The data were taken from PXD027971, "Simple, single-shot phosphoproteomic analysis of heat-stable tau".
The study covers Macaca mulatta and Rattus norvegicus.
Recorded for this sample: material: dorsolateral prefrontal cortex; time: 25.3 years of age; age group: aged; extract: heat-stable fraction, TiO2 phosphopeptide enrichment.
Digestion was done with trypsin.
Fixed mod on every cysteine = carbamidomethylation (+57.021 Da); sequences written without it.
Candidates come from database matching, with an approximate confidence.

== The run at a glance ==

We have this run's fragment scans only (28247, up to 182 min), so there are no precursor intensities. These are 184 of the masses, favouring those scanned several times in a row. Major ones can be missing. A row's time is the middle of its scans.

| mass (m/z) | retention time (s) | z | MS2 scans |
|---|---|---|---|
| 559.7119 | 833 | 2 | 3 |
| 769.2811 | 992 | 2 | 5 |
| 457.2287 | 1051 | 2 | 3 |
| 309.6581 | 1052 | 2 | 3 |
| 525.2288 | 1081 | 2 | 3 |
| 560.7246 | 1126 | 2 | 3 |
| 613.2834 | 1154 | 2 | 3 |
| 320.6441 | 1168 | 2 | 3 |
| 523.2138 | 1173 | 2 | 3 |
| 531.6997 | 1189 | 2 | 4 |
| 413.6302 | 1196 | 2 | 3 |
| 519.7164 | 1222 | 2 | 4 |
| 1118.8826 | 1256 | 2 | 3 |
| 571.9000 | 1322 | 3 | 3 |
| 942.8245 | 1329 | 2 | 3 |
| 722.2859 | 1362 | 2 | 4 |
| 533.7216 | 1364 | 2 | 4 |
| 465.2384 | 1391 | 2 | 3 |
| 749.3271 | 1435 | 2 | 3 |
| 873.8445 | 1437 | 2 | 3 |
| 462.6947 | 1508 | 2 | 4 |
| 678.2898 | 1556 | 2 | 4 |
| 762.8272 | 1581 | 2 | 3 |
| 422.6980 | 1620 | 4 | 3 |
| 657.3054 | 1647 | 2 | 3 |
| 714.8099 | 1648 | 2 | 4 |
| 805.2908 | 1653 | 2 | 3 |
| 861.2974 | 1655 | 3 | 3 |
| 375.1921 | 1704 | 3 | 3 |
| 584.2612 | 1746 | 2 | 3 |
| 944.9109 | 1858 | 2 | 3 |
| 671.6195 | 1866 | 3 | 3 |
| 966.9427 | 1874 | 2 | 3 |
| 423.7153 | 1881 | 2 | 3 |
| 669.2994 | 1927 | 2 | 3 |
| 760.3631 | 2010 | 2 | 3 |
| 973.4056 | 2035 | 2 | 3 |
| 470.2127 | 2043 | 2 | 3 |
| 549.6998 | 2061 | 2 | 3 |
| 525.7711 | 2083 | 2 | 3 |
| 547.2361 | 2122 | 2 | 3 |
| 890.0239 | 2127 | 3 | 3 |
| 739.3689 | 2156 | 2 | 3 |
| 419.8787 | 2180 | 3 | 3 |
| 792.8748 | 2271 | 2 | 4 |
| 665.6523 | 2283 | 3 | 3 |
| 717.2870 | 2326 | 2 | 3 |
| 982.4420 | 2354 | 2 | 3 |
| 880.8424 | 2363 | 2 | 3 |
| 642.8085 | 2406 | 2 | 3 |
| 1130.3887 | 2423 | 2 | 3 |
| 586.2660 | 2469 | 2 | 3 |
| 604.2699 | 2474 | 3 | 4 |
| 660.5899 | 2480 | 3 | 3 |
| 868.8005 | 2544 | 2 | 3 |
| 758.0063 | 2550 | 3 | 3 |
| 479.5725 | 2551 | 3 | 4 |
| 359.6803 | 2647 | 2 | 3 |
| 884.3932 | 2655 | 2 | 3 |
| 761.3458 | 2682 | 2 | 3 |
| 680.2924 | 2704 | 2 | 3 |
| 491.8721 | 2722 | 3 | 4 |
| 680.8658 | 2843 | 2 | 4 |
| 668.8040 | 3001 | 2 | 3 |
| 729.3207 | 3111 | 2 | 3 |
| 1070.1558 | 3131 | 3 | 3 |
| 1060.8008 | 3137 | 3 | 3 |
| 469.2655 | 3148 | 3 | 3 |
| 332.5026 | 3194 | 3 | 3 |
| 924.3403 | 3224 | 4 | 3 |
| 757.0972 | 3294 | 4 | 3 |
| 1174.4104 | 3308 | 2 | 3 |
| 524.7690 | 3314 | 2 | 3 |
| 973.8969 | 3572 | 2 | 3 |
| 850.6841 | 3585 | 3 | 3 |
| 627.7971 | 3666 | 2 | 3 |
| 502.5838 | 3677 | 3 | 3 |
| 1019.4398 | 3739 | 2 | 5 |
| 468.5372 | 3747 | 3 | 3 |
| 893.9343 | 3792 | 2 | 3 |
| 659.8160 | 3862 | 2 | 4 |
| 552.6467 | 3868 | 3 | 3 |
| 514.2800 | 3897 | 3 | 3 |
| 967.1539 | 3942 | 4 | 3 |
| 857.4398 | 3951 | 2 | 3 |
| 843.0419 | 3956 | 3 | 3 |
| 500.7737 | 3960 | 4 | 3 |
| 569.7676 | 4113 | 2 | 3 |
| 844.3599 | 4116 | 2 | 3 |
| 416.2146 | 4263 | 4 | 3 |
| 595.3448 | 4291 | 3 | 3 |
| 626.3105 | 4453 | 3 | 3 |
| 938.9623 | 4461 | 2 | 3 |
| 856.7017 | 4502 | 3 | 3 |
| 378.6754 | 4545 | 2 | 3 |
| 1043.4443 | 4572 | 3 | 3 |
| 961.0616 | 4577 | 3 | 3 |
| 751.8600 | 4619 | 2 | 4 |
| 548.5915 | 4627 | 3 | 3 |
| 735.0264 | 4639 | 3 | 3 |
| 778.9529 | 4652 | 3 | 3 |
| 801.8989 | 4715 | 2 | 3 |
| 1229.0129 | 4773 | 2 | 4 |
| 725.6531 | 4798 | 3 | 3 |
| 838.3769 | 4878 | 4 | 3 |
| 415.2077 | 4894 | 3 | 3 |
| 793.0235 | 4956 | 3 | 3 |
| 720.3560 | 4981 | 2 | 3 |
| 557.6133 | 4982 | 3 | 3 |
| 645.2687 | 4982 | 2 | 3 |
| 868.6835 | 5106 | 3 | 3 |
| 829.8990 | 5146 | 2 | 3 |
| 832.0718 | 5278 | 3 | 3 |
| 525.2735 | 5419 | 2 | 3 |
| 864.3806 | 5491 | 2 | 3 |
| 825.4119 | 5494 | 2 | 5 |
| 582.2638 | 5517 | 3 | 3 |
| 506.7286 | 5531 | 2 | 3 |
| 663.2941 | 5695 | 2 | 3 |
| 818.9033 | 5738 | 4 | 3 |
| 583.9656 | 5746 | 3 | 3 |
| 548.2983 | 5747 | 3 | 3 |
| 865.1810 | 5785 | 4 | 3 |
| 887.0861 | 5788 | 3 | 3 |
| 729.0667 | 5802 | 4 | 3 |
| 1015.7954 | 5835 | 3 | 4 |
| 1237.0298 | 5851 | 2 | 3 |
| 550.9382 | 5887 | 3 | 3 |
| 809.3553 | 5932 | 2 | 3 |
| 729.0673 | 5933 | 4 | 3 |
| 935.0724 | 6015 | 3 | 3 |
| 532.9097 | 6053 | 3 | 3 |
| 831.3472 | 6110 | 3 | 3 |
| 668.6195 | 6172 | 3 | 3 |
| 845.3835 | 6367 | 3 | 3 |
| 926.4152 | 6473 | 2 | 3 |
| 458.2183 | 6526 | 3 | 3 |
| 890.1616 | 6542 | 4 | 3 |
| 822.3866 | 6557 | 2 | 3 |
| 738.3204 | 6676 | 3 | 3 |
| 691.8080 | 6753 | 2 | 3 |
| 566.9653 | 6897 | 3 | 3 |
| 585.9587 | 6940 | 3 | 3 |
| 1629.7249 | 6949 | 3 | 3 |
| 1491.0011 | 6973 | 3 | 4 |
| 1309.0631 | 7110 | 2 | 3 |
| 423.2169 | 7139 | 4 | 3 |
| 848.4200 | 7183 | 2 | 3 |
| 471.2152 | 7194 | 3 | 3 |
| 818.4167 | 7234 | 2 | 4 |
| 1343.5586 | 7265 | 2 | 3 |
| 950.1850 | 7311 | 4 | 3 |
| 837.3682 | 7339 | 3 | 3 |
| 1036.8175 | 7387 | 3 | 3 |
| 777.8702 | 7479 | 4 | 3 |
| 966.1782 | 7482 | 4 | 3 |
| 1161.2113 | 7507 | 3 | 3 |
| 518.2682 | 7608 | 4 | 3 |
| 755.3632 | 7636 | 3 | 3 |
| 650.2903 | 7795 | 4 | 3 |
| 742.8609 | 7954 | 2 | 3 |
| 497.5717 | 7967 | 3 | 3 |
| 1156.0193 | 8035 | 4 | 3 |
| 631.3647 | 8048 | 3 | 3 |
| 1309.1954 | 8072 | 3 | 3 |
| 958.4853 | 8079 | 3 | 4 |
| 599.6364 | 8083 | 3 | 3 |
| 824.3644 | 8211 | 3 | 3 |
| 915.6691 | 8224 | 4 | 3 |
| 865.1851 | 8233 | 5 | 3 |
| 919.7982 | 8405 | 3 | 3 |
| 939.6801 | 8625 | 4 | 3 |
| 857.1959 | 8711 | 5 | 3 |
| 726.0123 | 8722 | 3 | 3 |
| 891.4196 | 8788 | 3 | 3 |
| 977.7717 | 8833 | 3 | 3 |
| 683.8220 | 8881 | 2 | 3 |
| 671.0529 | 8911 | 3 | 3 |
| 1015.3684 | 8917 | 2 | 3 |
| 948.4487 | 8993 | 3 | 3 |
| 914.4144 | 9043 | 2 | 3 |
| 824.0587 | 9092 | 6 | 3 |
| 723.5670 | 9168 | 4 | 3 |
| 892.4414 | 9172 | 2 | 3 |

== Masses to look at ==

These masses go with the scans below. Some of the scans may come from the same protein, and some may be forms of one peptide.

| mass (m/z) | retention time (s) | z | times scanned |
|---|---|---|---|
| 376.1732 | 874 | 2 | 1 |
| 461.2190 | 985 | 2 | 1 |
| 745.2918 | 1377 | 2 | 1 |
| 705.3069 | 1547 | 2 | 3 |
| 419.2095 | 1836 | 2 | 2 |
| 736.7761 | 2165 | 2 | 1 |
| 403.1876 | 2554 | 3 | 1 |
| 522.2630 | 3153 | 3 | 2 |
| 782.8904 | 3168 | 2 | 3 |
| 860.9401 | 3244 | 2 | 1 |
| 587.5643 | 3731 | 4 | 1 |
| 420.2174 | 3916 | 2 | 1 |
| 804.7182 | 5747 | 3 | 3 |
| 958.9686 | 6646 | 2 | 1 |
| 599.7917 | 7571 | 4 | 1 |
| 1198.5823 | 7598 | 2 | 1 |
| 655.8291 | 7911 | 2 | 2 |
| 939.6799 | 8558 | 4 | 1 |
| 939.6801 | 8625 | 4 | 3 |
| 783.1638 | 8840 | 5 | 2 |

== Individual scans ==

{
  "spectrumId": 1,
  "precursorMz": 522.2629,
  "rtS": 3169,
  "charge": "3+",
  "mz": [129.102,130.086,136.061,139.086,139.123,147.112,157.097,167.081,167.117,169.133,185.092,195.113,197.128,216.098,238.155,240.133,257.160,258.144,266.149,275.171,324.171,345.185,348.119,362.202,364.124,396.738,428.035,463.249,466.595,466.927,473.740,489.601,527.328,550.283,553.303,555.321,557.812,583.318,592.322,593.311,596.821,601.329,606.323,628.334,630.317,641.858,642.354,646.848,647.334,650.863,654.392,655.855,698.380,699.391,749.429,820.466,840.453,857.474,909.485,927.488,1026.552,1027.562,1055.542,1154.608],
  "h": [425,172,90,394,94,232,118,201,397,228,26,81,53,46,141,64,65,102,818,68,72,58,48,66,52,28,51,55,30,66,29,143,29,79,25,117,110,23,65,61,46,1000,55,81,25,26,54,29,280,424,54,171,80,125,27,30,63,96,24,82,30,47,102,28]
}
Annotated peaks:
| m/z | ion |
|---|---|
| 601.329 | y11++ |
| 266.149 | b3-H3PO4+ |
| 129.102 | y1-H2O+ |
| 650.863 | y12++ |
| 647.334 | y6+ |
| 147.112 | y1+ |
| 169.133 | internal PV-CO |
| 167.081 | b2-H3PO4+ |
| 130.086 | y1-NH3+ |
| 489.601 | prec-H3PO4+++ |
| 699.391 | y13++ |
| 157.097 | internal PS-CO |
| 557.812 | y10++ |
| 258.144 | y2-NH3+ |
| 857.474 | y8+ |
| 550.283 | y5+ |
| 324.171 | y6++ |
| 275.171 | y2+ |
| 362.202 | y3+ |
| 257.160 | y2-H2O+ |
| 592.322 | y11-H2O++ |
| 345.185 | internal STR |
| 463.249 | y4+ |
| 642.354 | y12-NH3++ |
| 197.128 | internal PV |
| 364.124 | b3+ |
| 216.098 | internal SQ |
| 596.821 | b12-H3PO4++ |
| 466.595 | y13+++ |
| 820.466 | b8-H3PO4+ |
| 185.092 | internal PS |
| 641.858 | y12-H2O++ |
| 553.303 | b11-H3PO4++ |
Proposed peptides:
1. S[Phospho]PVSTRPLPSTSQK: 0.99

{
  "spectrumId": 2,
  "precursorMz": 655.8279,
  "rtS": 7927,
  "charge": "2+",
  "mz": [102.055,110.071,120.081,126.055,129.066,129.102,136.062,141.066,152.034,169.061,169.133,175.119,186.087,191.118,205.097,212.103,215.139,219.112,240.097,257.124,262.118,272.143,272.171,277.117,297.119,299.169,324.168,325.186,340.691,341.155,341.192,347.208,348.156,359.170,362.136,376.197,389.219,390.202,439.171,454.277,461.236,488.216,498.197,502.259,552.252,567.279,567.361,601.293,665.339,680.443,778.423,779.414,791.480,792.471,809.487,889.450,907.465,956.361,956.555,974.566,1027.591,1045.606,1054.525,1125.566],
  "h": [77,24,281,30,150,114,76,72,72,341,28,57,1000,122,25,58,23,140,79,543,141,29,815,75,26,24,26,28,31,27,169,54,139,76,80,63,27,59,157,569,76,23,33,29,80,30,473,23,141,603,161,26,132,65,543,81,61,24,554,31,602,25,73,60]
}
Annotated peaks:
| m/z | ion |
|---|---|
| 186.087 | b2+ |
| 272.171 | y2+ |
| 1027.591 | y9-H3PO4+ |
| 454.277 | y4-H3PO4+ |
| 567.361 | y5-H3PO4+ |
| 169.061 | b2-NH3+ |
| 341.192 | y3-H3PO4+ |
| 439.171 | y3+ |
| 665.339 | y5+ |
| 552.252 | y4+ |
| 461.236 | internal VPYT |
| 1125.566 | y9+ |
| 175.119 | y1+ |
| 324.168 | y5-H2O++ |
| 215.139 | internal TL |
Proposed peptides:
1. QGVPYTLLS[Phospho]PR: 0.98

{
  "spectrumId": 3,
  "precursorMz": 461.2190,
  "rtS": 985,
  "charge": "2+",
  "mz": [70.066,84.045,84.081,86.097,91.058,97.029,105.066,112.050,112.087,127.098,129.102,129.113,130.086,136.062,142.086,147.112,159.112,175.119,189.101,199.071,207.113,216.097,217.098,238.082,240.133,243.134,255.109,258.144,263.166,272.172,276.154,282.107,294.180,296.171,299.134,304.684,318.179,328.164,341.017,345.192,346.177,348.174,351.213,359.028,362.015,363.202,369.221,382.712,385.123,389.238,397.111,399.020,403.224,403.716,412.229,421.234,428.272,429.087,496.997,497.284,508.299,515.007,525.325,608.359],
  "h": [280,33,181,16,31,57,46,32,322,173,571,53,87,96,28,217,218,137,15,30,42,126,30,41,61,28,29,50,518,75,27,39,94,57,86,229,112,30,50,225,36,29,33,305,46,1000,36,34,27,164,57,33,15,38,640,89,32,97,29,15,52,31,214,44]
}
Annotated peaks:
| m/z | ion |
|---|---|
| 412.229 | prec-H3PO4++ |
| 263.166 | y4++ |
| 112.087 | imm(R-NH3) |
| 70.066 | imm(P) |
| 304.684 | y5-H3PO4++ |
| 525.325 | y4+ |
| 175.119 | y1+ |
| 216.097 | b2+ |
| 299.134 | b3-H3PO4+ |
| 397.111 | b3+ |
| 129.113 | imm(R) |
| 508.299 | y4-NH3+ |
| 608.359 | y5-H3PO4+ |
| 351.213 | internal PPR |
| 84.045 | imm(Q-NH3) |
| 428.272 | y3+ |
| 199.071 | b2-NH3+ |
| 217.098 | b2+ isotope |
Proposed peptides:
1. SQT[Phospho]PPRR: 0.60

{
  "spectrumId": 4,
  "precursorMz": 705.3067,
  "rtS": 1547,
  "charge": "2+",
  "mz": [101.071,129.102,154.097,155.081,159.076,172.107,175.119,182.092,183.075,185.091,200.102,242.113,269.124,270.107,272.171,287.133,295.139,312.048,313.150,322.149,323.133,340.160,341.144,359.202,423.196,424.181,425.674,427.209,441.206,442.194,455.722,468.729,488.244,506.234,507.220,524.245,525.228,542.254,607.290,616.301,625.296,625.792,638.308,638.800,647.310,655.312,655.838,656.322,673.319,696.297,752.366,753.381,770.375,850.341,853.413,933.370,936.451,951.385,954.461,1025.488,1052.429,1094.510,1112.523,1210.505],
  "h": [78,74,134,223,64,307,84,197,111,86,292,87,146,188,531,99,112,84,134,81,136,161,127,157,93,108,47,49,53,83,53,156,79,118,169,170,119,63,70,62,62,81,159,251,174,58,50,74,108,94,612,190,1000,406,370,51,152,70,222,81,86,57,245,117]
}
Annotated peaks:
| m/z | ion |
|---|---|
| 770.375 | y7+ |
| 752.366 | y7-H2O+ |
| 272.171 | y2+ |
| 853.413 | y8-H3PO4+ |
| 172.107 | a2+ |
| 200.102 | b2+ |
| 1112.523 | y11-H3PO4+ |
| 155.081 | internal PG |
| 954.461 | y9-H3PO4+ |
| 182.092 | b2-H2O+ |
| 270.107 | b3-NH3+ |
| 340.160 | b4-H2O+ |
| 359.202 | y3+ |
| 269.124 | b3-H2O+ |
| 341.144 | b4-NH3+ |
| 1210.505 | y11+ |
| 183.075 | b2-NH3+ |
| 673.319 | y6+ |
| 287.133 | b3+ |
| 696.297 | prec-H2O++ |
| 1052.429 | y9+ |
| 185.091 | internal SP |
| 175.119 | y1+ |
| 442.194 | b5-NH3+ |
| 1025.488 | y10-H3PO4+ |
| 488.244 | y4+ |
| 101.071 | a1+ |
| 951.385 | y8+ |
| 159.076 | internal AS |
| 542.254 | b6-H3PO4+ |
| 616.301 | y5+ |
| 655.312 | y6-H2O+ |
| 441.206 | b5-H2O+ |
| 933.370 | y8-H2O+ |
| 427.209 | y8-H3PO4++ |
Proposed peptides:
1. QASATT[Phospho]PGQESPR: 0.80
2. QASATTPGQES[Phospho]PR: 0.20
Localization is not certain.

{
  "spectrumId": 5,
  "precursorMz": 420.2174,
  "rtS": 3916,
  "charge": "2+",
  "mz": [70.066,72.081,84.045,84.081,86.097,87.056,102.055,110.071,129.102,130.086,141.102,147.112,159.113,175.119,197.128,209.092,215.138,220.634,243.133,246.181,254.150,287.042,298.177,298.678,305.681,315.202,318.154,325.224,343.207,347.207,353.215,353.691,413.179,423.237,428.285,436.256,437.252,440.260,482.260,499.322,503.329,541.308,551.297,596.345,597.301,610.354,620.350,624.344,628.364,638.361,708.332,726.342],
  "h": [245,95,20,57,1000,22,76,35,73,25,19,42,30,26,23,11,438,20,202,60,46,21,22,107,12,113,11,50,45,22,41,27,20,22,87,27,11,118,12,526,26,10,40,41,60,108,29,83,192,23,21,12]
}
Annotated peaks:
| m/z | ion |
|---|---|
| 86.097 | imm(L/I) |
| 499.322 | y5-H3PO4+ |
| 215.138 | a2+ |
| 243.133 | b2+ |
| 628.364 | y6-H3PO4+ |
| 315.202 | y3-H3PO4+ |
| 72.081 | imm(V) |
| 428.285 | y4-H3PO4+ |
| 102.055 | imm(E) |
| 129.102 | y1-H2O+ |
| 246.181 | y2+ |
| 597.301 | y5+ |
| 84.081 | imm(K-NH3) |
| 147.112 | y1+ |
| 130.086 | y1-NH3+ |
| 708.332 | y6-H2O+ |
| 84.045 | imm(E-H2O) |
| 413.179 | y3+ |
| 726.342 | y6+ |
Proposed peptides:
1. LEALS[Phospho]VK: 0.99

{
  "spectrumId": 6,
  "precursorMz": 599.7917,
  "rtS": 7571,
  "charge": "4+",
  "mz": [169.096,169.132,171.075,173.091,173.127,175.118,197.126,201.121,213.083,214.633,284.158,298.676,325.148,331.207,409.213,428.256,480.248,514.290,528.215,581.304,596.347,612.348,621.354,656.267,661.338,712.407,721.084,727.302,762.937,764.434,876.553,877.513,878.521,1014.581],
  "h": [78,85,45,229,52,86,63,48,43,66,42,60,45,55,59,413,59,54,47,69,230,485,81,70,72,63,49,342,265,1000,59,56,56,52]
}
Annotated peaks:
| m/z | ion |
|---|---|
| 764.434 | y8+ |
| 428.256 | y4+ |
| 727.302 | b7-H3PO4+ |
| 596.347 | y6+ |
| 173.091 | internal TA |
| 175.118 | y1+ |
| 169.132 | internal PV-CO |
| 169.096 | internal PA |
| 656.267 | b6-H3PO4+ |
| 214.633 | y4++ |
| 197.126 | internal PV |
| 298.676 | y6++ |
| 409.213 | internal SAHL |
| 878.521 | y9+ isotope |
| 877.513 | y9+ |
| 331.207 | y3+ |
| 1014.581 | y10+ |
| 528.215 | b5-H3PO4+ |
Proposed peptides:
1. S[Phospho]PTMEQAVQTASAHLPAPAPVGR: 0.80

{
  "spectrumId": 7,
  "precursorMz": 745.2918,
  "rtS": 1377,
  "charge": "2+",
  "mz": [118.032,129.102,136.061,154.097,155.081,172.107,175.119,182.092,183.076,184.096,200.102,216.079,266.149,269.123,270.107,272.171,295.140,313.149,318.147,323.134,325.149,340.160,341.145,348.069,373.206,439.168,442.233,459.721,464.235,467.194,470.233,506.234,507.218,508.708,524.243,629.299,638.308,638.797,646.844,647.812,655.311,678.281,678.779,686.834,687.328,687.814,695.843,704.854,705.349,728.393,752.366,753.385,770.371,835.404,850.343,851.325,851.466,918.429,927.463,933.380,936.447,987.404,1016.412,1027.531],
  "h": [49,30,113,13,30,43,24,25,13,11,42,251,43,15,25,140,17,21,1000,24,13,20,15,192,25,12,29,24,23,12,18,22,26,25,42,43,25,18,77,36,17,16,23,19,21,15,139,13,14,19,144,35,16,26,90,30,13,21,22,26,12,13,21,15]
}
Annotated peaks:
| m/z | ion |
|---|---|
| 752.366 | y7-H3PO4+ |
| 272.171 | y2+ |
| 850.343 | y7+ |
| 172.107 | a2+ |
| 200.102 | b2+ |
| 933.380 | y8-H3PO4+ |
| 270.107 | b3-NH3+ |
| 182.092 | b2-H2O+ |
| 175.119 | y1+ |
| 340.160 | b4-H2O+ |
| 470.233 | y4-H3PO4+ |
| 655.311 | y6-H3PO4+ |
| 341.145 | b4-NH3+ |
| 269.123 | b3-H2O+ |
| 183.076 | b2-NH3+ |
| 439.168 | y3+ |
| 467.194 | y8-H3PO4++ |
Proposed peptides:
1. QASATT[Phospho]PGQES[Phospho]PR: 0.98

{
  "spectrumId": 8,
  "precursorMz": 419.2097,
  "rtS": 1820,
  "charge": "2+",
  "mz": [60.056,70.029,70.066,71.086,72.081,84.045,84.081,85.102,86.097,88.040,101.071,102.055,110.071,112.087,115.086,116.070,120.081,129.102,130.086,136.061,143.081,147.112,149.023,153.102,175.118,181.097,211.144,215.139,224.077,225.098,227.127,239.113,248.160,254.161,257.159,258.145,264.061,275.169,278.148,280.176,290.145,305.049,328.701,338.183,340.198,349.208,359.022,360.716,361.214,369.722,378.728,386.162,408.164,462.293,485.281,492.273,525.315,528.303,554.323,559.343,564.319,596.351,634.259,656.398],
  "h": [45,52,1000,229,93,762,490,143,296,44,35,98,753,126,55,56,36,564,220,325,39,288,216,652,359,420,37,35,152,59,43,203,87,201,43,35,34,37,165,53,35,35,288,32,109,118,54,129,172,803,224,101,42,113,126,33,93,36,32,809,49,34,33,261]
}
Annotated peaks:
| m/z | ion |
|---|---|
| 70.066 | imm(P) |
| 559.343 | y5+ |
| 129.102 | y1-H2O+ |
| 84.081 | imm(K-NH3) |
| 181.097 | b2-H3PO4+ |
| 86.097 | imm(L/I) |
| 147.112 | y1+ |
| 328.701 | y6++ |
| 656.398 | y6+ |
| 130.086 | y1-NH3+ |
| 278.148 | b3-H3PO4+ |
| 349.208 | y3+ |
| 462.293 | y4+ |
| 248.160 | y2+ |
| 280.176 | y5++ |
Proposed peptides:
1. T[Phospho]PPITTK: 0.99

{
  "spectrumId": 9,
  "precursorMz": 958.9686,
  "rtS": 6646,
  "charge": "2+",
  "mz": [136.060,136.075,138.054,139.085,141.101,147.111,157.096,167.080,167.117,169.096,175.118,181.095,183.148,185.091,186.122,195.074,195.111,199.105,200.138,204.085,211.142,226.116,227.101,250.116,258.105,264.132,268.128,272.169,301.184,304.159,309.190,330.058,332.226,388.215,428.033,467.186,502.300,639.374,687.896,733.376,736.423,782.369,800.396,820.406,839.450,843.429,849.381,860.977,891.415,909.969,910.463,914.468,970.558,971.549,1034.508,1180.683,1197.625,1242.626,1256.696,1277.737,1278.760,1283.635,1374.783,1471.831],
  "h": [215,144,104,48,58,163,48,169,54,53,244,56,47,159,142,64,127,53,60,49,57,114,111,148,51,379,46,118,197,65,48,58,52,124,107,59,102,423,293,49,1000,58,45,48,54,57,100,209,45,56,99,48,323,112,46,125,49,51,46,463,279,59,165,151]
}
Annotated peaks:
| m/z | ion |
|---|---|
| 736.423 | y14++ |
| 1277.737 | y12+ |
| 639.374 | y12++ |
| 970.558 | y9+ |
| 687.896 | y13++ |
| 1374.783 | y13+ |
| 147.111 | y1+ |
| 1471.831 | y14+ |
| 186.122 | internal GK |
| 195.111 | internal PP |
| 1180.683 | y11+ |
| 227.101 | internal PE |
| 502.300 | internal PPPPI |
| 849.381 | b8-H3PO4+ |
| 910.463 | prec-H3PO4++ isotope |
| 211.142 | internal PI |
| 181.095 | b2-H3PO4+ |
| 909.969 | prec-H3PO4++ |
| 167.117 | internal PP-CO |
| 199.105 | internal PE-CO |
| 332.226 | y3+ |
| 183.148 | internal PI-CO |
Proposed peptides:
1. T[Phospho]PS[Phospho]PPPPIPEDIALGKK: 0.90

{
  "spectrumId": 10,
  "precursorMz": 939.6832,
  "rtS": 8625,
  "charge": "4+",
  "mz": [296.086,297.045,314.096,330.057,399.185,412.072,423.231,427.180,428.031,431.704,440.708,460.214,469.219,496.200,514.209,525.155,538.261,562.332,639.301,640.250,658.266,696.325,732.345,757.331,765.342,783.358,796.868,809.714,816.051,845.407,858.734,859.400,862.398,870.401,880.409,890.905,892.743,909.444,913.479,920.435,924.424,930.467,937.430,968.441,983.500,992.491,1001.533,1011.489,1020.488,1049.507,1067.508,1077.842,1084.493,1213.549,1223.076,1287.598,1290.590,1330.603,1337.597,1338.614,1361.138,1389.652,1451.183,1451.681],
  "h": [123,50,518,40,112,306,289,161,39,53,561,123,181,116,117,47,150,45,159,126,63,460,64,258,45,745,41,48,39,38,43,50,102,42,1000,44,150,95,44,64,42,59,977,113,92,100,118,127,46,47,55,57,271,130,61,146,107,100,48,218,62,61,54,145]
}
Annotated peaks:
| m/z | ion |
|---|---|
| 880.409 | y8+ |
| 937.430 | y9+ |
| 783.358 | y7+ |
| 440.708 | y8++ |
| 314.096 | b3-H3PO4+ |
| 696.325 | y6+ |
| 412.072 | b3+ |
| 423.231 | y3+ |
| 1084.493 | y10+ |
| 757.331 | b8-H3PO4+ |
| 1338.614 | y25++ |
| 469.219 | y9++ |
| 427.180 | b4-H3PO4+ |
| 639.301 | y5+ |
| 538.261 | y4+ |
| 892.743 | y25+++ |
| 1287.598 | b25-H3PO4++ |
| 1451.681 | y27++ isotope |
| 1213.549 | y11+ |
| 460.214 | y9-H2O++ |
| 514.209 | b5-H3PO4+ |
| 862.398 | y8-H2O+ |
| 658.266 | b7-H3PO4+ |
| 1361.138 | b26-H3PO4++ |
| 1223.076 | b24-H3PO4++ |
| 1389.652 | b27-H3PO4++ |
| 1077.842 | y31+++ |
| 1451.183 | y27++ |
| 431.704 | y8-H2O++ |
| 297.045 | b2+ |
| 525.155 | b4+ |
| 562.332 | internal PKPPAA |
| 765.342 | y7-H2O+ |
Proposed peptides:
1. S[Phospho]EDLSSGVPKPPAASILHSHSYSDEFGPSGTDFTR: 0.90

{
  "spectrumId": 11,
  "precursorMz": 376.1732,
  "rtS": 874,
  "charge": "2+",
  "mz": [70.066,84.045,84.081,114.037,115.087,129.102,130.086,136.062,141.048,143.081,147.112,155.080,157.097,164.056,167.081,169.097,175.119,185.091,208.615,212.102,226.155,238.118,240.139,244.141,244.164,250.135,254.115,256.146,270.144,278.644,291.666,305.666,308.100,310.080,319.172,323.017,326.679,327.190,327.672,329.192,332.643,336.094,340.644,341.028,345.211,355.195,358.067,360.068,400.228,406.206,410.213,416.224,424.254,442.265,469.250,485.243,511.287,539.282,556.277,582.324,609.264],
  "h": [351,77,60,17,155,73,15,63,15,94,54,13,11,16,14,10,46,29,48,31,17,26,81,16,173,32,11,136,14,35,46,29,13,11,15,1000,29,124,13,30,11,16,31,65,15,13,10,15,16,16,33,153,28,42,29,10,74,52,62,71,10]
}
Annotated peaks:
| m/z | ion |
|---|---|
| 70.066 | imm(P) |
| 244.164 | y2+ |
| 115.087 | a2+ |
| 256.146 | y5-H3PO4++ |
| 143.081 | b2+ |
| 511.287 | y5-H3PO4+ |
| 129.102 | y1-H2O+ |
| 582.324 | y6-H3PO4+ |
| 84.081 | imm(K-NH3) |
| 147.112 | y1+ |
| 291.666 | y6-H3PO4++ |
| 442.265 | y4+ |
| 212.102 | b3-H3PO4+ |
| 424.254 | y4-H2O+ |
| 226.155 | y2-H2O+ |
| 336.094 | internal AS[Phospho]P |
| 345.211 | y3+ |
| 130.086 | y1-NH3+ |
| 310.080 | b3+ |
| 609.264 | y5+ |
Proposed peptides:
1. AAS[Phospho]PTPK: 0.99

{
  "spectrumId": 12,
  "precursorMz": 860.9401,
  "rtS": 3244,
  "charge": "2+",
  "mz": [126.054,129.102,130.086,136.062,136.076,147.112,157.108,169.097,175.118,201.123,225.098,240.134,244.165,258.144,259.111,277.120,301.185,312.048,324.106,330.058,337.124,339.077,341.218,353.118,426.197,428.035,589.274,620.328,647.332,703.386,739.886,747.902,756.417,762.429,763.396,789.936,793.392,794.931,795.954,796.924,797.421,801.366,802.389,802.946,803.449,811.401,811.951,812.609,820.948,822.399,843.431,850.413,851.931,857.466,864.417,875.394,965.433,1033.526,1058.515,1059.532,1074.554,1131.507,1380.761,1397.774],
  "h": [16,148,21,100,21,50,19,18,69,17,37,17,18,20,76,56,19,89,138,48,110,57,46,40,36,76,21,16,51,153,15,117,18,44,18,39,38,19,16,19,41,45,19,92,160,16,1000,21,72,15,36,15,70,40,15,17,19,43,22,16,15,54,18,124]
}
Against scan 1, the neutral mass is about 156.10 Da heavier. Recurring here: scan 1's y1+, y6+ and y8+.
Annotated peaks:
| m/z | ion |
|---|---|
| 811.951 | prec-H3PO4++ |
| 129.102 | y1-H2O+ |
| 324.106 | b2+ |
| 1397.774 | y13+ |
| 851.931 | prec-H2O++ |
| 647.332 | y6+ |
| 147.112 | y1+ |
| 857.466 | y8+ |
| 130.086 | y1-NH3+ |
| 258.144 | y2-NH3+ |
| 1380.761 | y13-NH3+ |
| 864.417 | b7+ |
| 1074.554 | b9+ |
Proposed peptides:
1. RS[Phospho]PVSTRPLPSTSQK: 0.90

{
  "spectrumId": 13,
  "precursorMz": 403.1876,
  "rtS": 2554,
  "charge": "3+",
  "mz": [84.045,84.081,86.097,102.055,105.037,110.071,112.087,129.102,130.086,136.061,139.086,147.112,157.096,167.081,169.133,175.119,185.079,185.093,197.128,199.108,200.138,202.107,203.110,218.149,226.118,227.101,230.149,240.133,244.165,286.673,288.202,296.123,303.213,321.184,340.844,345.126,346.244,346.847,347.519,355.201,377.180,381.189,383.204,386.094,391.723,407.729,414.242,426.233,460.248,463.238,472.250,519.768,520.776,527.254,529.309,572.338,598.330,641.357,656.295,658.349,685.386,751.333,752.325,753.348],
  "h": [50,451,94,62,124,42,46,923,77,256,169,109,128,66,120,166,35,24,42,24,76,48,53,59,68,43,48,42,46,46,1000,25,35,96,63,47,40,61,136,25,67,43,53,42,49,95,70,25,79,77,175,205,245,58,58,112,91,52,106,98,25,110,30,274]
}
Annotated peaks:
| m/z | ion |
|---|---|
| 288.202 | y2+ |
| 520.776 | y9++ |
| 472.250 | y8++ |
| 175.119 | y1+ |
| 347.519 | y9+++ |
| 658.349 | y6+ |
| 407.729 | y7++ |
| 86.097 | imm(L/I) |
| 460.248 | y4+ |
| 167.081 | b2-H3PO4+ |
| 102.055 | imm(E) |
| 383.204 | internal PER |
| 84.045 | imm(E-H2O) |
| 112.087 | imm(R-NH3) |
| 296.123 | b3-H3PO4+ |
Proposed peptides:
1. S[Phospho]PERPTGDLR: 0.99

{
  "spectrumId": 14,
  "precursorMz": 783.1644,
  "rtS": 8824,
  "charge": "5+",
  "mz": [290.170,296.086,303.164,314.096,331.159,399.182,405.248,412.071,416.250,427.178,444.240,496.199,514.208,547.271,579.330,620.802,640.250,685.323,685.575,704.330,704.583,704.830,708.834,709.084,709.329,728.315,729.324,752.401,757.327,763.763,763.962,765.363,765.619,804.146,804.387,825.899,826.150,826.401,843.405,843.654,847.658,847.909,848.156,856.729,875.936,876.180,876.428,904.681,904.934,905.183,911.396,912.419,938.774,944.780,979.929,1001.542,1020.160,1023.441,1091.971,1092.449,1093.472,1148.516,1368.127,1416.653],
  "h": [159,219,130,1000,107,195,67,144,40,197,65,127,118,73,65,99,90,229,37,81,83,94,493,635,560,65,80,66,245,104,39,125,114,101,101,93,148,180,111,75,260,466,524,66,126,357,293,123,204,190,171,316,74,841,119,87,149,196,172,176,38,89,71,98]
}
Against scan 10, this peptide measures about 156.08 Da heavier. The peaks in common include that scan's b3+. Moved by the same mass, divided by the ion's charge: that scan's y9++ to 547.271 (y10++ here), y25+++ to 944.780 (y26+++ here).
Annotated peaks:
| m/z | ion |
|---|---|
| 314.096 | b3-H3PO4+ |
| 944.780 | y26+++ |
| 912.419 | y25+++ |
| 757.327 | b8-H3PO4+ |
| 685.323 | y12++ |
| 427.178 | b4-H3PO4+ |
| 1023.441 | y18++ |
| 1091.971 | y19++ |
| 911.396 | y16++ |
| 290.170 | y4++ |
| 412.071 | b3+ |
| 979.929 | y17++ |
| 514.208 | b5-H3PO4+ |
| 331.159 | internal SSGV |
| 620.802 | y11++ |
| 1416.653 | b14+ |
| 1148.516 | y20++ |
| 547.271 | y10++ |
| 1368.127 | y25++ |
| 728.315 | y19+++ |
| 579.330 | y4+ |
Proposed peptides:
1. S[Phospho]EDLSSGVPKPPAASILHSHSYSDEFGPSGTDFTRR: 0.90

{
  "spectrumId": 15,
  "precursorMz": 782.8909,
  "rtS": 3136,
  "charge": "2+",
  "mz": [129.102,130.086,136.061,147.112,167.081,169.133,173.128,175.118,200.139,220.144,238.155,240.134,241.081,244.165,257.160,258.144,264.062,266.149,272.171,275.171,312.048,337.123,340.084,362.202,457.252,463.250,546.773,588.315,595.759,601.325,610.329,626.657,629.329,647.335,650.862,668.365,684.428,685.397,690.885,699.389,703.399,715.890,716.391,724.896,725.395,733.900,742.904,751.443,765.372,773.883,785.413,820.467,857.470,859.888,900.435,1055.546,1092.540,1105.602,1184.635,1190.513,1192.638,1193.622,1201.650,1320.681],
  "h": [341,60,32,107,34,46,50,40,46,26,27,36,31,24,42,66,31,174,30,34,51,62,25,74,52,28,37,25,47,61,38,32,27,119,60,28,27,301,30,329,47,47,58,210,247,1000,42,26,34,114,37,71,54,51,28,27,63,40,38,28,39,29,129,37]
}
Same neutral mass as scan 1, in a different charge state. Shared peaks include that scan's y2+, y3+, y4+, y6+, y8+, y11++, y12++ and y13++.
Annotated peaks:
| m/z | ion |
|---|---|
| 733.900 | prec-H3PO4++ |
| 129.102 | y1-H2O+ |
| 699.389 | y13++ |
| 266.149 | b3-H3PO4+ |
| 1201.650 | y11+ |
| 647.335 | y6+ |
| 773.883 | prec-H2O++ |
| 147.112 | y1+ |
| 362.202 | y3+ |
| 820.467 | b8-H3PO4+ |
| 258.144 | y2-NH3+ |
| 601.325 | y11++ |
| 650.862 | y12++ |
| 130.086 | y1-NH3+ |
| 857.470 | y8+ |
| 257.160 | y2-H2O+ |
| 1105.602 | b11-H3PO4+ |
| 1192.638 | b12-H3PO4+ |
| 610.329 | b6-H3PO4+ |
| 1320.681 | b13-H3PO4+ |
| 275.171 | y2+ |
| 167.081 | b2-H3PO4+ |
| 900.435 | b8-H2O+ |
| 463.250 | y4+ |
| 629.329 | y6-H2O+ |
Proposed peptides:
1. S[Phospho]PVSTRPLPSTSQK: 0.99

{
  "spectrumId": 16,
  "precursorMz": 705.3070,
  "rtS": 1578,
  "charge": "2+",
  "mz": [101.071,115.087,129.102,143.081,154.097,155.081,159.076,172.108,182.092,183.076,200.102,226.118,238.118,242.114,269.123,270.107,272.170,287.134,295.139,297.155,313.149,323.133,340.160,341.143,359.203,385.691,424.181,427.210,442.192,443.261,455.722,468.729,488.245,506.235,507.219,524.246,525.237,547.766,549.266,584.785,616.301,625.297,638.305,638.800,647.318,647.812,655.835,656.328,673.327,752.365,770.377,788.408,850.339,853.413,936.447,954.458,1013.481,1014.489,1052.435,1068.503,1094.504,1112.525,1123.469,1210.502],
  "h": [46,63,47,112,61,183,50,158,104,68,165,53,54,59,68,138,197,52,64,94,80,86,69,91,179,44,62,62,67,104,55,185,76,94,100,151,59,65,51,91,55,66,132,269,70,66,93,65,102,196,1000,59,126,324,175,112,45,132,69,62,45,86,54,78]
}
Against scan 7, this peptide measures about 79.97 Da lighter. The peaks in common include scan 7's b2+ and y2+. Shifted by that mass: that scan's y3+ to 359.203, y7+ to 770.377.
Annotated peaks:
| m/z | ion |
|---|---|
| 770.377 | y7+ |
| 853.413 | y8-H3PO4+ |
| 272.170 | y2+ |
| 752.365 | y7-H2O+ |
| 155.081 | internal PG |
| 359.203 | y3+ |
| 200.102 | b2+ |
| 172.108 | a2+ |
| 270.107 | b3-NH3+ |
| 954.458 | y9-H3PO4+ |
| 182.092 | b2-H2O+ |
| 673.327 | y6+ |
| 341.143 | b4-NH3+ |
| 1112.525 | y11-H3PO4+ |
| 1210.502 | y11+ |
| 488.245 | y4+ |
| 340.160 | b4-H2O+ |
| 1052.435 | y9+ |
| 183.076 | b2-NH3+ |
| 269.123 | b3-H2O+ |
| 442.192 | b5-NH3+ |
| 427.210 | y8-H3PO4++ |
| 616.301 | y5+ |
| 1123.469 | y10+ |
| 287.134 | b3+ |
| 159.076 | internal AS |
| 101.071 | a1+ |
| 385.691 | y7++ |
Proposed peptides:
1. QASATT[Phospho]PGQESPR: 0.99

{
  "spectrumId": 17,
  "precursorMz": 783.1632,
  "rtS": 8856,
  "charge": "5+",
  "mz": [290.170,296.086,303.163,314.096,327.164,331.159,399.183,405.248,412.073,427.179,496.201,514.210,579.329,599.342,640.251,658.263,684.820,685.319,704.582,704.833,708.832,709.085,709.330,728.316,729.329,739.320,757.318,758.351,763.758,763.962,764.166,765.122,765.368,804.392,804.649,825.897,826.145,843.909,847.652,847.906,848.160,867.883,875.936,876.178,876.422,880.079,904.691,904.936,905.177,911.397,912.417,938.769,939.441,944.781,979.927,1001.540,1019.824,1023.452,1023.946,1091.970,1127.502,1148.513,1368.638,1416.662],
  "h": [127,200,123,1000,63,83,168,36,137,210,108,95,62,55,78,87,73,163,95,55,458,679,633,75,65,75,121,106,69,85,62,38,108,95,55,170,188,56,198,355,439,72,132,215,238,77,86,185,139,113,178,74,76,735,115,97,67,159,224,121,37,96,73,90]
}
Same precursor as scan 14. The peaks in common include that scan's y16++, y17++, y18++, y19++, y19+++, y20++, y25+++ and y26+++.
Annotated peaks:
| m/z | ion |
|---|---|
| 314.096 | b3-H3PO4+ |
| 944.781 | y26+++ |
| 709.330 | b14++ isotope |
| 708.832 | b14++ |
| 1023.946 | y18++ isotope |
| 427.179 | b4-H3PO4+ |
| 912.417 | y25+++ |
| 685.319 | y12++ |
| 1023.452 | y18++ |
| 412.073 | b3+ |
| 290.170 | y4++ |
| 1091.970 | y19++ |
| 757.318 | b8-H3PO4+ |
| 979.927 | y17++ |
| 911.397 | y16++ |
| 1148.513 | y20++ |
| 514.210 | b5-H3PO4+ |
| 1416.662 | y26++ |
| 658.263 | b7-H3PO4+ |
| 331.159 | internal SSGV |
| 880.079 | y24+++ |
| 939.441 | y8+ |
| 728.316 | y19+++ |
| 867.883 | y15++ |
| 1019.824 | y28+++ |
| 327.164 | internal PAAS |
| 579.329 | y4+ |
Proposed peptides:
1. S[Phospho]EDLSSGVPKPPAASILHSHSYSDEFGPSGTDFTRR: 0.90

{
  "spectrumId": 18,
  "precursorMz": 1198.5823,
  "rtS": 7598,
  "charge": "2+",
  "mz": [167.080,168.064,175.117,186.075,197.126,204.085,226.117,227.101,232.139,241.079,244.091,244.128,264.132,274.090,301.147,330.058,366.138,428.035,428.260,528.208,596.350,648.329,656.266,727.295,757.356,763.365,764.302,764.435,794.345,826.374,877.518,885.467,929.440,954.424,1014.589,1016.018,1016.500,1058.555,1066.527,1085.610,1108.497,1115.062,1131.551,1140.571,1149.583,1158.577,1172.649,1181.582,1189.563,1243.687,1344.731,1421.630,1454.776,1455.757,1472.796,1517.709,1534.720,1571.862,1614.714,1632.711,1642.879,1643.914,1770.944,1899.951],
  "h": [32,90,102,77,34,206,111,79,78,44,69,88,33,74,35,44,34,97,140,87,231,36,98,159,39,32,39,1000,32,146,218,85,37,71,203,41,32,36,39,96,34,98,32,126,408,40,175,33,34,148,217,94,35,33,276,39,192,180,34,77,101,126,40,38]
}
Annotated peaks:
| m/z | ion |
|---|---|
| 764.435 | y8+ |
| 1149.583 | prec-H3PO4++ |
| 1472.796 | y15+ |
| 596.350 | y6+ |
| 877.518 | y9+ |
| 1344.731 | y14+ |
| 1014.589 | y10+ |
| 1534.720 | b15-H3PO4+ |
| 1571.862 | y16+ |
| 1172.649 | y12+ |
| 727.295 | b7-H3PO4+ |
| 1243.687 | y13+ |
| 826.374 | b8-H3PO4+ |
| 428.260 | y4+ |
| 175.117 | y1+ |
| 1642.879 | y17+ |
| 1115.062 | y22++ |
| 656.266 | b6-H3PO4+ |
| 1085.610 | y11+ |
| 1421.630 | b14-H3PO4+ |
| 528.208 | b5-H3PO4+ |
| 232.139 | y2+ |
| 1632.711 | b15+ |
| 954.424 | b9-H3PO4+ |
| 1016.018 | y20++ |
| 1770.944 | y18+ |
| 1066.527 | y21++ |
| 1454.776 | y15-H2O+ |
| 301.147 | internal QTA |
| 1614.714 | b15-H2O+ |
| 1189.563 | prec-H2O++ |
| 197.126 | internal PV |
| 1455.757 | y15-NH3+ |
| 167.080 | b2-H3PO4+ |
Proposed peptides:
1. S[Phospho]PTMEQAVQTASAHLPAPAPVGR: 0.90

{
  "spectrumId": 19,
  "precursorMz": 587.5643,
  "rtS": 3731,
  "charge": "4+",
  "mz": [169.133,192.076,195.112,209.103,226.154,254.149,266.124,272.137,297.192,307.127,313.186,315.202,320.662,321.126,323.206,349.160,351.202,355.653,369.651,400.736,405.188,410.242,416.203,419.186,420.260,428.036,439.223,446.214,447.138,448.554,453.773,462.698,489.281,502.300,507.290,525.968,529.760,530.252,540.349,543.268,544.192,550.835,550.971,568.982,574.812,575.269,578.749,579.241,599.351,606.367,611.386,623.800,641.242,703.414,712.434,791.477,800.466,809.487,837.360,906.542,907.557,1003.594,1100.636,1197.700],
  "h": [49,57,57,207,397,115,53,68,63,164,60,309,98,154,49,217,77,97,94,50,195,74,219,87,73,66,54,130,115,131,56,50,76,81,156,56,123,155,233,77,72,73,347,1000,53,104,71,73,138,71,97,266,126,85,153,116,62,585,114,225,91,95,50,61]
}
Annotated peaks:
| m/z | ion |
|---|---|
| 507.290 | b6+ |
| 703.414 | b8+ |
| 489.281 | b6-H2O+ |
| 410.242 | b5+ |
| 606.367 | b7+ |
| 1100.636 | b12+ |
Proposed peptides:
1. AGAPLPVPRGPSADLLEDLSESR: 0.60

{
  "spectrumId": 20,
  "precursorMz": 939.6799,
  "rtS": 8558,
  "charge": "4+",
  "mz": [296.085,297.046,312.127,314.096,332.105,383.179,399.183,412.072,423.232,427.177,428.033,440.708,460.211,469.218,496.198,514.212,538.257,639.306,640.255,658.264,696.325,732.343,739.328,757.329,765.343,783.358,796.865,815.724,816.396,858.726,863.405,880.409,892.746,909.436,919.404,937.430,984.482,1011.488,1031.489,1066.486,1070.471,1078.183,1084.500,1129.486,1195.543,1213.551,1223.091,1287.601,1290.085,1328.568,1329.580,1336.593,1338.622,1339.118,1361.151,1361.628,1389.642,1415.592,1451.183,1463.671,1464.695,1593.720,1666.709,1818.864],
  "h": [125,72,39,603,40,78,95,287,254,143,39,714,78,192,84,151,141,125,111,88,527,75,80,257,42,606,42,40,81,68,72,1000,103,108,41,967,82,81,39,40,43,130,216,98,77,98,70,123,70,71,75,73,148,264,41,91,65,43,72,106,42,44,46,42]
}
Same precursor as scan 10. Shared peaks include that scan's y8++, y9+, y9++, y10+, y11+, y25++, y25+++ and y27++.
Annotated peaks:
| m/z | ion |
|---|---|
| 880.409 | y8+ |
| 937.430 | y9+ |
| 440.708 | y8++ |
| 783.358 | y7+ |
| 314.096 | b3-H3PO4+ |
| 696.325 | y6+ |
| 412.072 | b3+ |
| 1339.118 | y25++ isotope |
| 757.329 | b8-H3PO4+ |
| 423.232 | y3+ |
| 1084.500 | y10+ |
| 469.218 | y9++ |
| 514.212 | b5-H3PO4+ |
| 1338.622 | y25++ |
| 427.177 | b4-H3PO4+ |
| 538.257 | y4+ |
| 639.306 | y5+ |
| 1287.601 | b25-H3PO4++ |
| 892.746 | y25+++ |
| 1213.551 | y11+ |
| 658.264 | b7-H3PO4+ |
| 460.211 | y9-H2O++ |
| 383.179 | y7-H2O++ |
| 1195.543 | y11-H2O+ |
| 1329.580 | y12+ isotope |
| 1336.593 | b25++ |
| 297.046 | b2+ |
| 1451.183 | y27++ |
| 1328.568 | y12+ |
| 1290.085 | y24++ |
| 1223.091 | b24-H3PO4++ |
| 1389.642 | b27-H3PO4++ |
| 1415.592 | y13+ |
| 1070.471 | y19++ |
| 765.343 | y7-H2O+ |
| 332.105 | internal SDE |
| 1066.486 | y10-H2O+ |
| 312.127 | internal SHS |
Proposed peptides:
1. S[Phospho]EDLSSGVPKPPAASILHSHSYSDEFGPSGTDFTR: 0.90
2. SEDLS[Phospho]SGVPKPPAASILHSHSYSDEFGPSGTDFTR: 0.05
Localization is not certain.

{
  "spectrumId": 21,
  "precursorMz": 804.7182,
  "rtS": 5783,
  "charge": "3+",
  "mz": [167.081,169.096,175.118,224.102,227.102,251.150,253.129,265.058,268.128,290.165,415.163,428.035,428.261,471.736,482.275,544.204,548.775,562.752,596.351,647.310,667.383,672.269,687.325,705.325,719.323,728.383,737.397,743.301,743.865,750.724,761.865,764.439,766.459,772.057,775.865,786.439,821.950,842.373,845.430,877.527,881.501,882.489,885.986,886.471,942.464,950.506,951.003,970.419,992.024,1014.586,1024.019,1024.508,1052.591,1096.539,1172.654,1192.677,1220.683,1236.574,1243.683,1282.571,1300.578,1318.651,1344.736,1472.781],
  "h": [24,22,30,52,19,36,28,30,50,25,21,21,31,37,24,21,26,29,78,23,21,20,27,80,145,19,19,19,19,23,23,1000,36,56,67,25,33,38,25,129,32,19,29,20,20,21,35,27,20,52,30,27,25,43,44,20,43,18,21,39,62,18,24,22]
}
Relative to scan 18, this peptide measures about 15.98 Da heavier. The peaks in common include scan 18's y6+, y8+, y9+, y10+, y12+, y13+, y14+ and y15+. Shifted by that mass, divided by the ion's charge: scan 18's y20++ to 1024.019.
Annotated peaks:
| m/z | ion |
|---|---|
| 764.439 | y8+ |
| 719.323 | b14-H3PO4++ |
| 877.527 | y9+ |
| 596.351 | y6+ |
| 775.865 | b15-H3PO4++ |
| 1300.578 | b13-H3PO4+ |
| 772.057 | prec-H3PO4+++ |
| 1014.586 | y10+ |
| 268.128 | b3-H3PO4+ |
| 1172.654 | y12+ |
| 842.373 | b8-H3PO4+ |
| 251.150 | internal HL |
| 951.003 | y19++ isotope |
| 821.950 | y17++ |
| 428.261 | y4+ |
| 265.058 | b2+ |
| 1024.019 | y20++ |
| 175.118 | y1+ |
| 885.986 | y18++ |
| 970.419 | b9-H3PO4+ |
| 290.165 | y6-NH3++ |
| 786.439 | y16++ |
| 167.081 | b2-H3PO4+ |
| 482.275 | y5-NH3+ |
| 1344.736 | y14+ |
| 1472.781 | y15+ |
| 169.096 | internal PA |
| 415.163 | b4-H3PO4+ |
| 1243.683 | y13+ |
| 544.204 | b5-H3PO4+ |
| 667.383 | y7+ |
| 950.506 | y19++ |
| 992.024 | y20-CH4SO++ |
| 672.269 | b6-H3PO4+ |
| 743.301 | b7-H3PO4+ |
| 728.383 | y15-NH3++ |
Proposed peptides:
1. S[Phospho]PTM[Oxidation]EQAVQTASAHLPAPAPVGR: 0.98

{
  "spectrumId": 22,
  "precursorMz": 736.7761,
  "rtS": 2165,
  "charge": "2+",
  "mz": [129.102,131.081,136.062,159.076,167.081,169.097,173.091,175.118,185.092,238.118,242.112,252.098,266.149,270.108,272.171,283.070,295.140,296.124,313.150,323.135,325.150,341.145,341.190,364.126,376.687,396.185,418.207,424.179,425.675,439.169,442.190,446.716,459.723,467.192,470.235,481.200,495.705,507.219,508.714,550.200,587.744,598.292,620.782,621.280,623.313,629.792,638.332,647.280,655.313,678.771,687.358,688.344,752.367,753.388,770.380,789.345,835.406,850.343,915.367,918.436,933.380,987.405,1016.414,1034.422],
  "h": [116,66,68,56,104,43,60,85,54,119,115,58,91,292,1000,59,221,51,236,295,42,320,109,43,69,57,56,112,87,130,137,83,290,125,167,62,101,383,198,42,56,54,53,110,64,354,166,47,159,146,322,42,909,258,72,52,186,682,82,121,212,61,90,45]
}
Relative to scan 7, this peptide measures about 17.03 Da lighter. Shared peaks include that scan's y1+, y2+, y3+ and y7+.
Annotated peaks:
| m/z | ion |
|---|---|
| 272.171 | y2+ |
| 752.367 | y7-H3PO4+ |
| 850.343 | y7+ |
| 341.145 | b4+ |
| 323.135 | b4-H2O+ |
| 270.108 | b3+ |
| 313.150 | a4+ |
| 933.380 | y8-H3PO4+ |
| 470.235 | y4-H3PO4+ |
| 655.313 | y6-H3PO4+ |
| 442.190 | b5+ |
| 439.169 | y3+ |
| 467.192 | y8-H3PO4++ |
| 242.112 | a3+ |
| 424.179 | b5-H2O+ |
| 341.190 | y3-H3PO4+ |
| 425.675 | y7++ |
| 175.118 | y1+ |
| 376.687 | y7-H3PO4++ |
| 131.081 | internal AS-CO |
| 173.091 | internal AT |
| 283.070 | internal TT[Phospho] |
| 252.098 | b3-H2O+ |
| 159.076 | internal AS |
| 598.292 | y5-H3PO4+ |
| 1034.422 | y9-H3PO4+ |
| 550.200 | y4-H2O+ |
Proposed peptides:
1. [Gln->pyro-Glu]-QASATT[Phospho]PGQES[Phospho]PR: 0.99

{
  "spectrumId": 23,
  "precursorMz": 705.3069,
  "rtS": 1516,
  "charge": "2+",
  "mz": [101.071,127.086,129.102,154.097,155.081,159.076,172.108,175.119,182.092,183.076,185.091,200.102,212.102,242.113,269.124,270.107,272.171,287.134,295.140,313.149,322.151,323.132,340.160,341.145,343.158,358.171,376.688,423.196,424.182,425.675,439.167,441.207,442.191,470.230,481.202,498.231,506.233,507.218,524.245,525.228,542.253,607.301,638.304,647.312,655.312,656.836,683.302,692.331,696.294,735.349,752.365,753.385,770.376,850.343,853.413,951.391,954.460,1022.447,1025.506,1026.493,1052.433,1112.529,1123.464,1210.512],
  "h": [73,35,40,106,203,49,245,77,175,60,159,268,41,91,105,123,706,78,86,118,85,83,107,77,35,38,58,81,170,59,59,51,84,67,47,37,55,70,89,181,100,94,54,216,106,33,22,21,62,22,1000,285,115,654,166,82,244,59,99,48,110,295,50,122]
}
Same precursor as scan 16. A modification may sit on another residue here, which would move the fragments between the two sites. Recurring here: scan 16's b2+, b3+, y2+, y9+, y10+ and y11+.
Annotated peaks:
| m/z | ion |
|---|---|
| 752.365 | y7-H3PO4+ |
| 272.171 | y2+ |
| 850.343 | y7+ |
| 1112.529 | y11-H3PO4+ |
| 200.102 | b2+ |
| 172.108 | a2+ |
| 954.460 | y9-H3PO4+ |
| 155.081 | internal PG |
| 182.092 | b2-H2O+ |
| 853.413 | y8-H3PO4+ |
| 270.107 | b3-NH3+ |
| 1210.512 | y11+ |
| 1052.433 | y9+ |
| 340.160 | b4-H2O+ |
| 655.312 | y6-H3PO4+ |
| 269.124 | b3-H2O+ |
| 542.253 | b6-H2O+ |
| 1025.506 | y10-H3PO4+ |
| 442.191 | b5-NH3+ |
| 951.391 | y8+ |
| 287.134 | b3+ |
| 341.145 | b4-NH3+ |
| 175.119 | y1+ |
| 101.071 | a1+ |
| 470.230 | y4-H3PO4+ |
| 696.294 | prec-H2O++ |
| 183.076 | b2-NH3+ |
| 439.167 | y3+ |
| 425.675 | y7++ |
| 376.688 | y7-H3PO4++ |
| 441.207 | b5-H2O+ |
| 1123.464 | y10+ |
| 159.076 | internal AS |
| 358.171 | b4+ |
| 127.086 | internal PG-CO |
Proposed peptides:
1. QASATTPGQES[Phospho]PR: 0.99

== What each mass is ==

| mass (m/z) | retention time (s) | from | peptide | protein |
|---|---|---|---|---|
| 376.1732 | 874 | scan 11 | AAS[Phospho]PTPK | Zinc finger piccolo-type domain-containing protein (G7MIM0) |
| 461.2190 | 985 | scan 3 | SQT[Phospho]PPRR (uncertain) | - |
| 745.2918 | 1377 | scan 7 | QASATT[Phospho]PGQES[Phospho]PR | Zinc finger piccolo-type domain-containing protein (G7MIM0) |
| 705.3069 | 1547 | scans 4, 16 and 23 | QASATTPGQES[Phospho]PR | Zinc finger piccolo-type domain-containing protein (G7MIM0) |
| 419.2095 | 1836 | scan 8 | T[Phospho]PPITTK | ZC3H13 |
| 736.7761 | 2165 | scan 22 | [Gln->pyro-Glu]-QASATT[Phospho]PGQES[Phospho]PR | Zinc finger piccolo-type domain-containing protein (G7MIM0) |
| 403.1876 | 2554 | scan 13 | S[Phospho]PERPTGDLR | ZC3H13 |
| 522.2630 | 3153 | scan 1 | S[Phospho]PVSTRPLPSTSQK | LSM14A |
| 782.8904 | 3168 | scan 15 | S[Phospho]PVSTRPLPSTSQK | LSM14A |
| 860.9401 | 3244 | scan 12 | RS[Phospho]PVSTRPLPSTSQK | LSM14A |
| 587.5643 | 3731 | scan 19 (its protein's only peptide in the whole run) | AGAPLPVPRGPSADLLEDLSESR (uncertain) | Gata6, if the peptide is right (rests on one peptide) |
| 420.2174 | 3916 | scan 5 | LEALS[Phospho]VK | RANBP1 |
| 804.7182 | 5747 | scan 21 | S[Phospho]PTM[Oxidation]EQAVQTASAHLPAPAPVGR | LSM14A |
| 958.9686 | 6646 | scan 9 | T[Phospho]PS[Phospho]PPPPIPEDIALGKK | ZC3H13 |
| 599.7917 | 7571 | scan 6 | S[Phospho]PTMEQAVQTASAHLPAPAPVGR (uncertain) | LSM14A, if the peptide is right |
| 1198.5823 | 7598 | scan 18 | S[Phospho]PTMEQAVQTASAHLPAPAPVGR | LSM14A |
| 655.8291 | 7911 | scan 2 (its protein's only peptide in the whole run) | QGVPYTLLS[Phospho]PR | PRKCZ (rests on one peptide) |
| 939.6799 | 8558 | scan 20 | S[Phospho]EDLSSGVPKPPAASILHSHSYSDEFGPSGTDFTR (site uncertain) | SYNGAP1 |
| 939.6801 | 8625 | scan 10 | S[Phospho]EDLSSGVPKPPAASILHSHSYSDEFGPSGTDFTR | SYNGAP1 |
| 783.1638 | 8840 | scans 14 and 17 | S[Phospho]EDLSSGVPKPPAASILHSHSYSDEFGPSGTDFTRR | SYNGAP1 |

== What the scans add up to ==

- Scans 1, 12, 15, 18 and 21: 3 peptides of LSM14A mRNA processing body assembly factor (LSM14A, A0A1D5R7S2). These scans cover residues 192-229 of its 487 residues. Scan 6 may belong here too.
- Scans 4, 7, 11, 16, 22 and 23: 2 peptides of Zinc finger piccolo-type domain-containing protein (EGK_11633, G7MIM0). These scans cover residues 63-82 of its 4131 residues.
- Scans 8, 9 and 13: 3 peptides of Zinc finger CCCH-type containing 13 (ZC3H13, F7HQZ5). These scans cover residues 77-86, 263-279 and 1061-1067 of its 1697 residues.
- Scans 10, 14, 17 and 20: 2 peptides of Ras GTPase-activating protein SynGAP (SYNGAP1, I2CYX4). These scans cover residues 985-1020 of its 1343 residues.